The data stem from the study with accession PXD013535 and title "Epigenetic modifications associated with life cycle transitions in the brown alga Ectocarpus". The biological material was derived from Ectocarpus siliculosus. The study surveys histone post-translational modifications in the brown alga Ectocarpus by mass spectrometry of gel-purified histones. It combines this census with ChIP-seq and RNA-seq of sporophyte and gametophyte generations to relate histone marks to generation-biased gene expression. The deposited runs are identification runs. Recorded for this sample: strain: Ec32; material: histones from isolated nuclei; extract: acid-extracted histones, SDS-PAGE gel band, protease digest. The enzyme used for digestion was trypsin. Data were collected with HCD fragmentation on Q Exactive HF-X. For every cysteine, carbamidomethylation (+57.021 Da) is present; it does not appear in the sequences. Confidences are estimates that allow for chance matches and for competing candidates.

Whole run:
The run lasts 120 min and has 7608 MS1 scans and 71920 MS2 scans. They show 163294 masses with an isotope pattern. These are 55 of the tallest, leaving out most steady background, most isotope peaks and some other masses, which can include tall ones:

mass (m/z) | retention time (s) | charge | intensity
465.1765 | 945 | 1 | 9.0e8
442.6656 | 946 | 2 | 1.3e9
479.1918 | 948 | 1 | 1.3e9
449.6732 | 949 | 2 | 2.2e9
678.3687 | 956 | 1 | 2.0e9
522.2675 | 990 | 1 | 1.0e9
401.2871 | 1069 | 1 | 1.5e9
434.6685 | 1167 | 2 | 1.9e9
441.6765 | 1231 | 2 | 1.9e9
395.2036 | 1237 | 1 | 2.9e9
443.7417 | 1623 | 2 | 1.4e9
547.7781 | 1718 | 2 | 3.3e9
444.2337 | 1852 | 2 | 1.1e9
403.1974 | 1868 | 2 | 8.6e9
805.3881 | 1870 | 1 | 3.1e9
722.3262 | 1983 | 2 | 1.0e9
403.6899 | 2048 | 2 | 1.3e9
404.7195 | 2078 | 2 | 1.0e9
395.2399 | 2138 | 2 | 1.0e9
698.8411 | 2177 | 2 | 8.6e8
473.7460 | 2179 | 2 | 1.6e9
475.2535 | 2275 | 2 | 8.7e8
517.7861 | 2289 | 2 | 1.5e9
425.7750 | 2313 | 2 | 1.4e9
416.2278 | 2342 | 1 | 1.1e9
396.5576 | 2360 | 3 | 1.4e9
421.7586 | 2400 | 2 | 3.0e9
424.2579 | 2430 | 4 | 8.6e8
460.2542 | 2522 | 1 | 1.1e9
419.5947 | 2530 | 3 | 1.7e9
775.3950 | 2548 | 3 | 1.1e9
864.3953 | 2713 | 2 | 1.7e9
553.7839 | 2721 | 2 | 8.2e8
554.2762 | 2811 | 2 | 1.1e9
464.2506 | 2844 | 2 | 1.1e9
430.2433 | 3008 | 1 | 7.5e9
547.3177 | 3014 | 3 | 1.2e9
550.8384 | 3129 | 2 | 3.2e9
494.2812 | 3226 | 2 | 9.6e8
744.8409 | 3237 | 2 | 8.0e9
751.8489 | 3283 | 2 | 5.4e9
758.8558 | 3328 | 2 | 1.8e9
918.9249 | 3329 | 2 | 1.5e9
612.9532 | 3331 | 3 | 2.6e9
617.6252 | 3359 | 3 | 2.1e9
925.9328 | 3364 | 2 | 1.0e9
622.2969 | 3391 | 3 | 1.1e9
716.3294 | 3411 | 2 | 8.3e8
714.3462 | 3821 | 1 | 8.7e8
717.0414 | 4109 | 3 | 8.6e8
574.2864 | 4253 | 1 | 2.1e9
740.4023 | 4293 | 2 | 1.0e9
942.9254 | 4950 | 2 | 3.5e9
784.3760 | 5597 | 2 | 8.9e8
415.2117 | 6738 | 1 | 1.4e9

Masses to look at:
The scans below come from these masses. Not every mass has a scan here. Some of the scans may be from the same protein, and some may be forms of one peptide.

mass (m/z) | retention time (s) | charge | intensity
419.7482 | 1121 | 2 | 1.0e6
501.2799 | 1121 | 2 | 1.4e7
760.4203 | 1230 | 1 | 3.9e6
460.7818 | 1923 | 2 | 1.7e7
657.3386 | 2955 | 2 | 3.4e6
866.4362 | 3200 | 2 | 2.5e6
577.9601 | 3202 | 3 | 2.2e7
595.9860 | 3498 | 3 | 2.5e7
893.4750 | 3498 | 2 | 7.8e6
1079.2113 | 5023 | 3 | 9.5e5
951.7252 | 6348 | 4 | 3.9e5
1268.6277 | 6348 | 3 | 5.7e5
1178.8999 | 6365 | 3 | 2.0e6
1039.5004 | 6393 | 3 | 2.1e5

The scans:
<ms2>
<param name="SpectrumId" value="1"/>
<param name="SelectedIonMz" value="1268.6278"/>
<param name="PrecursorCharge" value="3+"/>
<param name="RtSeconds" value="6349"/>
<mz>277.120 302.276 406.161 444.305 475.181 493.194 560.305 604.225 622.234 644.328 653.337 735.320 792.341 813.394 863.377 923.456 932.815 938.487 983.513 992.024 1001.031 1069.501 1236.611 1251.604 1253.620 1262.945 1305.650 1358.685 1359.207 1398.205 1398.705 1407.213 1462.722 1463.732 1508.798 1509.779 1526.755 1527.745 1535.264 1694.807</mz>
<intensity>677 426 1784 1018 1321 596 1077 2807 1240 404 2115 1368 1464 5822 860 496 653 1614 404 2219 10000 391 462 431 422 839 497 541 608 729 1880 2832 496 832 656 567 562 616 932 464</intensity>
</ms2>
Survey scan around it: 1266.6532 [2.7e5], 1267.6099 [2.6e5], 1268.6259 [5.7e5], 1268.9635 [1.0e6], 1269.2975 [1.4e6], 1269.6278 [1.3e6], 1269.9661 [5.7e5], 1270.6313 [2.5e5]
Marked peaks:
444.305: y3
560.305: y8++
653.337: y10++
1001.031: y17++
1253.620: y21++
1358.685: y23++
1407.213: y24++
1535.264: y27++
277.120: b2
406.161: b3
493.194: b4
622.234: b5
735.320: b6
792.341: b7
863.377: b8
644.328: y10-H2O++
992.024: y17-H2O++
1398.205: y24-H2O++
1398.705: y24-NH3++
1462.722: y25-NH3++
1526.755: y27-NH3++
475.181: b4-H2O
604.225: b5-H2O
1262.945: prec-NH3+++
Ranking: {"[Acetyl]-SFESEIGAQPPIGFWDPLGLVTDADQERFDRLR": "fairly high, 90%"}
Source protein: Light harvesting complex protein (LHCP6, D7FNP8)

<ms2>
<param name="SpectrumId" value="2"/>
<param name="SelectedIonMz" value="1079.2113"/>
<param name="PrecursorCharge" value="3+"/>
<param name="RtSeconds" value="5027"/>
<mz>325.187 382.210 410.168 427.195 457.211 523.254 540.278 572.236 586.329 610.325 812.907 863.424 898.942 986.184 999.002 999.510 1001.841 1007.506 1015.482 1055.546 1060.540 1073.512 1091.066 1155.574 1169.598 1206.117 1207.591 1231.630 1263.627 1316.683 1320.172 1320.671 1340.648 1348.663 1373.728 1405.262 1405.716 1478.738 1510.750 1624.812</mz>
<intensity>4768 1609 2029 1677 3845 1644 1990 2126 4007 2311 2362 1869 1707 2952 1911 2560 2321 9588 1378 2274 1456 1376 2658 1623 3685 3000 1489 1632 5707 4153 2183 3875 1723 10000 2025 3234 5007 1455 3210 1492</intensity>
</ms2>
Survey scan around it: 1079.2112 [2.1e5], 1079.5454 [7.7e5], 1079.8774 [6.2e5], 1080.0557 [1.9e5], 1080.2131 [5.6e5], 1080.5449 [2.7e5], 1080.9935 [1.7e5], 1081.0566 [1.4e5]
Marked peaks: none made
Ranking: no confident match

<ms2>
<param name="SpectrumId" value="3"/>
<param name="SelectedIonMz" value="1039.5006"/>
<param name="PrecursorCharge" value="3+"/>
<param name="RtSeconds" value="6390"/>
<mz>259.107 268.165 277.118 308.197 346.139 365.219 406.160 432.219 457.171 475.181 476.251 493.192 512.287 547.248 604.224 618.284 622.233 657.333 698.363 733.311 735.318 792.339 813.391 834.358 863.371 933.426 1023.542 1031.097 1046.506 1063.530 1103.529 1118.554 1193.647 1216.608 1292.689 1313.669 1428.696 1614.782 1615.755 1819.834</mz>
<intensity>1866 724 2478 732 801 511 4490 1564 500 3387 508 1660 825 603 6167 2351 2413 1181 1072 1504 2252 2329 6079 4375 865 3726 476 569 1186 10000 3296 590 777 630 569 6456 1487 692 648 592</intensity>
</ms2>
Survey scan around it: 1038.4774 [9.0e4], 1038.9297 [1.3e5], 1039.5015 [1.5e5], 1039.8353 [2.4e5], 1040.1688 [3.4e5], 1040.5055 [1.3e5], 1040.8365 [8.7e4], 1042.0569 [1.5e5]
Compared with scan 1, this peptide measures about 687.38 Da lighter. The peaks in common include scan 1's b2, b3, b4, b5, b6, b7 and b8. Shifted by that mass, divided by the ion's charge: that scan's y17++ to 657.333 (y12++ here), y24++ to 1063.530 (y19++ here).
Marked peaks:
432.219: y3
547.248: y4
618.284: y5
733.311: y6
834.358: y7
933.426: y8
1046.506: y9
1103.529: y10
1216.608: y11
1313.669: y12
657.333: y12++
1428.696: y13
1614.782: y14
1063.530: y19++
277.118: b2
406.160: b3
493.192: b4
622.233: b5
735.318: b6
792.339: b7
863.371: b8
1118.554: y20-H2O++
259.107: b2-H2O
475.181: b4-H2O
604.224: b5-H2O
268.165: int PIG
308.197: int PPI
365.219: int PPIG
512.287: int PPIGF
698.363: int PPIGFW
Ranking: {"[Acetyl]-SFESEIGAQPPIGFWDPLGLVTDADQER": "high, 99%"}
Source protein: Light harvesting complex protein (LHCP6, D7FNP8)

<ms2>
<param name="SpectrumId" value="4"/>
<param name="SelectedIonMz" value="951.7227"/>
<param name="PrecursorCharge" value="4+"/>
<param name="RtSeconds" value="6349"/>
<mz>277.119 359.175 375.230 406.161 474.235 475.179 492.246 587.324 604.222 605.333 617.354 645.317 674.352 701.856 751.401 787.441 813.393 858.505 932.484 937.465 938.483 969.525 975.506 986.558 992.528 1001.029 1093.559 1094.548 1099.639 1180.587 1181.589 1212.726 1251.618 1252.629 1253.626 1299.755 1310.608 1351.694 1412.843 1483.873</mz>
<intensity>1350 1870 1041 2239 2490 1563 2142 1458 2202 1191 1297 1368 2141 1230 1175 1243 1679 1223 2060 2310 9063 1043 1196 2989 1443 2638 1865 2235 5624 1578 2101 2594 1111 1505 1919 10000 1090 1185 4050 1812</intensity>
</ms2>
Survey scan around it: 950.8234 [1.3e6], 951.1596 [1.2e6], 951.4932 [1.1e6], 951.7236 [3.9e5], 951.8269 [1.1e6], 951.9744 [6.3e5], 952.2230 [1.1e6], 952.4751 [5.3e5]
Same neutral mass as scan 1, in a different charge state and at about the same time. Shared peaks include scan 1's b2, b3, y17++ and y21++.
Marked peaks:
474.235: y11+++
1001.029: y17++
1253.626: y21++
938.483: y24+++
277.119: b2
406.161: b3
475.179: b4-H2O
604.222: b5-H2O
Ranking: {"[Acetyl]-SFESEIGAQPPIGFWDPLGLVTDADQERFDRLR": "low, 60%", "none of these": "low, 40%"}
Source protein: Light harvesting complex protein (LHCP6, D7FNP8), if the peptide is right
Looks chimeric with: NMITGTSQADVAVLVVASGVGEFEAGISK, 3+, precursor 950.82. Ions: b3 359.175, y7 751.401, y9 937.465, y11 1093.559, y12 1180.587, y13 1251.618

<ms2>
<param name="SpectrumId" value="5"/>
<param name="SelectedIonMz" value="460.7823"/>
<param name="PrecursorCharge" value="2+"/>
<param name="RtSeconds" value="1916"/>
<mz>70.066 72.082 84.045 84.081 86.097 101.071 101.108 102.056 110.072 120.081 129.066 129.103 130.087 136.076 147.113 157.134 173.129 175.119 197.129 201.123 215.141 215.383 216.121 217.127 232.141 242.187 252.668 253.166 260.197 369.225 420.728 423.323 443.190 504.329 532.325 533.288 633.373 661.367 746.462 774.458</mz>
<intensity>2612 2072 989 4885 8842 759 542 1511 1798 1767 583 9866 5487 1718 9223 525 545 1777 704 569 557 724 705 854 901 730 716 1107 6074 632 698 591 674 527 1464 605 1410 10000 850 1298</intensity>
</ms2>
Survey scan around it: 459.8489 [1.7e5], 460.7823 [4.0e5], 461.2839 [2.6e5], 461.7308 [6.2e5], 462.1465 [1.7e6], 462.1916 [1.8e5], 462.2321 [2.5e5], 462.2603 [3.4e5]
Marked peaks:
147.113: y1
260.197: y2
532.325: b4
661.367: b5
774.458: b6
129.103: y1-H2O
130.087: y1-NH3
242.187: y2-H2O
253.166: b2-NH3
504.329: a4
633.373: a5
746.462: a6
72.082: Imm-V
84.045: Imm-E-H2O
84.081: Imm-K-NH3
86.097: Imm-L/I
101.108: Imm-K
102.056: Imm-E
136.076: Imm-Y
Ranking: {"LRYVEIK": "medium, 80%", "none of these": "very low, 20%"}
Source protein: Light harvesting complex protein (LHCP6, D7FNP8), if the peptide is right

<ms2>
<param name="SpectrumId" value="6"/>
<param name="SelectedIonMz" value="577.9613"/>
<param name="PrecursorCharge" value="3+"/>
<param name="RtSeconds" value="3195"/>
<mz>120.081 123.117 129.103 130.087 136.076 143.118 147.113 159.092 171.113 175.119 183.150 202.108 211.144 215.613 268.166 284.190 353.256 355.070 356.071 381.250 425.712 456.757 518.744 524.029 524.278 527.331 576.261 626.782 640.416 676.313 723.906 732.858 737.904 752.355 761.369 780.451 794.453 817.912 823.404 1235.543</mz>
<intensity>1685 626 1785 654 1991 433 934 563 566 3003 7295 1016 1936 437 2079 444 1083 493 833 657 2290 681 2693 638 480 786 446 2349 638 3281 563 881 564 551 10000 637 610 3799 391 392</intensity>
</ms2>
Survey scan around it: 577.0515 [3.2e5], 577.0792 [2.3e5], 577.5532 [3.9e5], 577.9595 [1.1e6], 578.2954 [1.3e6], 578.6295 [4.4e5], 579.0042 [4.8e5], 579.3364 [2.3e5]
Marked peaks:
175.119: y1
425.712: y6++
518.744: y8++
576.261: y9++
626.782: y10++
676.313: y11++
732.858: y12++
761.369: y13++
817.912: y14++
211.144: b2
268.166: b3
381.250: b4
183.150: a2
353.256: a4
143.118: int LG-CO
171.113: int LG
120.081: Imm-F
Ranking: {"PLGLVTDADQERFDR": "high, 99%"}
Source protein: Light harvesting complex protein (LHCP6, D7FNP8)

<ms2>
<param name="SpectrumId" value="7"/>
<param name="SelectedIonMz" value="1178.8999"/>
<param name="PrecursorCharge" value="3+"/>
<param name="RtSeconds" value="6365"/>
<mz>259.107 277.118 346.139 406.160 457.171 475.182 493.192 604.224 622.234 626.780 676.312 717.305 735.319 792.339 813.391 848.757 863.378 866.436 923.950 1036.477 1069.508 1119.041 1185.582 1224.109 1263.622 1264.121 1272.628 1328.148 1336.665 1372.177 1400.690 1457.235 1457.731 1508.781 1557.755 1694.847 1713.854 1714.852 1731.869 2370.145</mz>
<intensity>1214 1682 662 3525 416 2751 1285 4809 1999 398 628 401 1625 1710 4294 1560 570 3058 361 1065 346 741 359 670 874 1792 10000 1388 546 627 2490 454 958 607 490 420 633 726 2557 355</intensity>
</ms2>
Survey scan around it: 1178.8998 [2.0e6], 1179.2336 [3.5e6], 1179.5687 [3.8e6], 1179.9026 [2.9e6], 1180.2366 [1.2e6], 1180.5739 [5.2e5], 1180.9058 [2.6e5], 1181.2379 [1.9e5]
Against scan 1, this peptide measures about 269.18 Da lighter. Shared peaks include scan 1's b2, b3, b4, b5, b6, b7 and b8. Moved by the same mass, divided by the ion's charge: scan 1's y17++ to 866.436 (y15++ here), y21++ to 1119.041 (y19++ here), y23++ to 1224.109 (y21++ here), y24++ to 1272.628 (y22++ here), y27++ to 1400.690 (y25++ here).
Marked peaks:
1036.477: y8
626.780: y10++
676.312: y11++
1731.869: y15
866.436: y15++
923.950: y16++
1119.041: y19++
1224.109: y21++
1272.628: y22++
1336.665: y23++
1372.177: y24++
1400.690: y25++
1457.235: y26++
277.118: b2
406.160: b3
493.192: b4
622.234: b5
735.319: b6
792.339: b7
863.378: b8
1713.854: y15-H2O
1714.852: y15-NH3
1263.622: y22-H2O++
1264.121: y22-NH3++
1328.148: y23-NH3++
259.107: b2-H2O
475.182: b4-H2O
604.224: b5-H2O
717.305: b6-H2O
1457.731: y26++ isotope
Ranking: {"[Acetyl]-SFESEIGAQPPIGFWDPLGLVTDADQERFDR": "high, 99%"}
Source protein: Light harvesting complex protein (LHCP6, D7FNP8)

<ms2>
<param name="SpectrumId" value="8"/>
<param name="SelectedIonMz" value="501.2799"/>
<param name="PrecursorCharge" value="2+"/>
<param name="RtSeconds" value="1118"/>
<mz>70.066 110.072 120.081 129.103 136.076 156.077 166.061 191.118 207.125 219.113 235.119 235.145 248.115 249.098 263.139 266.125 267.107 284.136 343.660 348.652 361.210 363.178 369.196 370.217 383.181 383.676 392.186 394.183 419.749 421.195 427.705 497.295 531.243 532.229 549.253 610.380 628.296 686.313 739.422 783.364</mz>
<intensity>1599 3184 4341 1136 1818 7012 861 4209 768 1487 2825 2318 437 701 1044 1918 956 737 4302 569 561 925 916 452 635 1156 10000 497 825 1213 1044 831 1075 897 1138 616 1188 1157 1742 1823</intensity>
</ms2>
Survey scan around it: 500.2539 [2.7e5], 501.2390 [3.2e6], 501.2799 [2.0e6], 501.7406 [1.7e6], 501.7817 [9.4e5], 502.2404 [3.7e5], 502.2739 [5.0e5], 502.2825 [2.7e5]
Marked peaks:
369.196: y3
497.295: y4
610.380: y5
739.422: y6
370.217: y6++
419.749: y7++
263.139: b2
392.186: b3
361.210: y6-H2O++
235.145: a2
110.072: Imm-H
136.076: Imm-Y
Ranking: {"YVEIKHGR": "fairly high, 95%"}
Source protein: Light harvesting complex protein (LHCP6, D7FNP8)

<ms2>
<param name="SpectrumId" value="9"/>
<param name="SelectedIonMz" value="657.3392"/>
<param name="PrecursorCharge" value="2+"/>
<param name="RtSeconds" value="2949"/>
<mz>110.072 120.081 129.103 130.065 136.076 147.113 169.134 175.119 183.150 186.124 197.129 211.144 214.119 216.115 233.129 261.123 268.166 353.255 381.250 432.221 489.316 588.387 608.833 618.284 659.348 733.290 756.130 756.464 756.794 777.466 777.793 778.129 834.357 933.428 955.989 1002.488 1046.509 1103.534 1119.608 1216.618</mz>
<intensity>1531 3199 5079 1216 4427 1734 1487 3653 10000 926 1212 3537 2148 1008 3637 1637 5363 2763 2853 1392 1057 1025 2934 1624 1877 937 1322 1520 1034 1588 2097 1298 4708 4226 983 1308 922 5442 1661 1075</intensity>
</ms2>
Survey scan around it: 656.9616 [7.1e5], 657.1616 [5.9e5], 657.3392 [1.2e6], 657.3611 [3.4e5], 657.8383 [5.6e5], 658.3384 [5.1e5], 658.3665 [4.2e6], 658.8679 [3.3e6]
Against scan 6, this peptide measures about 418.20 Da lighter. Shared peaks include scan 6's b2, b3, b4 and y1.
Marked peaks:
175.119: y1
432.221: y3
618.284: y5
834.357: y7
933.428: y8
1046.509: y9
1103.534: y10
1216.618: y11
211.144: b2
268.166: b3
381.250: b4
183.150: a2
353.255: a4
Ranking: {"PLGLVTDADQER": "high, 99%"}
Source protein: Light harvesting complex protein (LHCP6, D7FNP8)

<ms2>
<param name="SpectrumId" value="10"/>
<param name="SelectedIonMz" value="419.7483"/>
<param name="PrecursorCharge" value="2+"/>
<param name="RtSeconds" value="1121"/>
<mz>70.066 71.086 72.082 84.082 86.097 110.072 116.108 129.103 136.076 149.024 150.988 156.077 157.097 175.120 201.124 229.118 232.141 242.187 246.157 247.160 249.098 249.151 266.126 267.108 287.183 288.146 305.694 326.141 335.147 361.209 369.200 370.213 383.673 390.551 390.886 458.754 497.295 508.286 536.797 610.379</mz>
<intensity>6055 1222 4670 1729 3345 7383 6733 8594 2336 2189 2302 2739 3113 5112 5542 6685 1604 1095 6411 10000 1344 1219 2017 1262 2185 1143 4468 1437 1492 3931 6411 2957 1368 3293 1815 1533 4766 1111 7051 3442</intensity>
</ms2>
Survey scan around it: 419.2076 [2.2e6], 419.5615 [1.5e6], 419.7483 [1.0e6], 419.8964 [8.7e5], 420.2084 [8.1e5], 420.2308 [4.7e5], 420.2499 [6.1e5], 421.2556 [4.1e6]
Marked peaks:
175.120: y1
232.141: y2
369.200: y3
497.295: y4
249.151: y4++
610.379: y5
305.694: y5++
370.213: y6++
229.118: b2
361.209: y6-H2O++
201.124: a2
242.187: int LK
508.286: int ELKH
72.082: Imm-V
84.082: Imm-K-NH3
86.097: Imm-L/I
110.072: Imm-H
Ranking: {"VELKHGR": "low, 50%", "VEIKHGR": "low, 50%"}
Source protein: Light harvesting complex protein (LHCP6, D7FNP8)

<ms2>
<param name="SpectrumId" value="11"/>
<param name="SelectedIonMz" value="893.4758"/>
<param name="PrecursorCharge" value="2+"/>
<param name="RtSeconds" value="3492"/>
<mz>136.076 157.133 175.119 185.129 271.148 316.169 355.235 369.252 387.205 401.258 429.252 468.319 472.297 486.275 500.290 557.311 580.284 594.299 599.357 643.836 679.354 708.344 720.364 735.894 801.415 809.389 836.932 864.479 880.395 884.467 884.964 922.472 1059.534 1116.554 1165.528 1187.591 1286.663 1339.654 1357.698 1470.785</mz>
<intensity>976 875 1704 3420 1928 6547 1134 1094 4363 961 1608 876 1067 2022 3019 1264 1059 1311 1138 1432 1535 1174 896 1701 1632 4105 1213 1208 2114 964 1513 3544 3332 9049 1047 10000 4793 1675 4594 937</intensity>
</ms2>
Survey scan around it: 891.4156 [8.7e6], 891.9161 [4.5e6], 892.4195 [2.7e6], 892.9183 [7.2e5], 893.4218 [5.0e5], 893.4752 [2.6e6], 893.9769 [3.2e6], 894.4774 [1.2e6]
Marked peaks:
175.119: y1
580.284: y4
708.344: y5
809.389: y6
922.472: y7
1059.534: y8
1116.554: y9
1187.591: y10
594.299: y10++
1286.663: y11
643.836: y11++
1357.698: y12
679.354: y12++
1470.785: y13
735.894: y13++
801.415: y14++
836.932: y15++
185.129: b2
316.169: b3
429.252: b4
500.290: b5
599.357: b6
864.479: b9
157.133: a2
401.258: a4
472.297: a5
884.467: prec-H2O++
884.964: prec-NH3++
355.235: int LAVA
387.205: int AMLA
136.076: Imm-Y
Ranking: {"IAMLAVAGHLTQQNYR": "high, 99%"}
Source protein: Light harvesting complex protein (LHCP6, D7FNP8)

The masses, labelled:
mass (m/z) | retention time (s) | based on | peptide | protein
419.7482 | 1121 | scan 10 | VELKHGR (I or L uncertain) | LHCP6
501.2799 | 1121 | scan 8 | YVEIKHGR | LHCP6
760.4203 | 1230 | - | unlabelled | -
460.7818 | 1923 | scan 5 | LRYVEIK (uncertain) | LHCP6, if the peptide is right
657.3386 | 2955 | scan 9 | PLGLVTDADQER | LHCP6
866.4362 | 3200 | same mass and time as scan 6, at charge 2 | PLGLVTDADQERFDR | LHCP6
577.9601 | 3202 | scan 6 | PLGLVTDADQERFDR | LHCP6
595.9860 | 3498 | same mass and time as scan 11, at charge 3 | IAMLAVAGHLTQQNYR | LHCP6
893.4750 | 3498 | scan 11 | IAMLAVAGHLTQQNYR | LHCP6
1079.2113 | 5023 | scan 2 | unlabelled | -
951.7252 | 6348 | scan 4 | [Acetyl]-SFESEIGAQPPIGFWDPLGLVTDADQERFDRLR (uncertain) | LHCP6, if the peptide is right
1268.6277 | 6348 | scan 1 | [Acetyl]-SFESEIGAQPPIGFWDPLGLVTDADQERFDRLR | LHCP6
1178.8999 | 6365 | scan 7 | [Acetyl]-SFESEIGAQPPIGFWDPLGLVTDADQERFDR | LHCP6
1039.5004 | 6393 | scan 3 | [Acetyl]-SFESEIGAQPPIGFWDPLGLVTDADQER | LHCP6

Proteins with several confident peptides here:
- Scans 1, 3, 6, 7, 8, 9, 10 and 11: 8 peptides of Light harvesting complex protein (LHCP6, D7FNP8). These scans cover residues 2-58 of its 179 residues. Scans 4 and 5 may belong here too.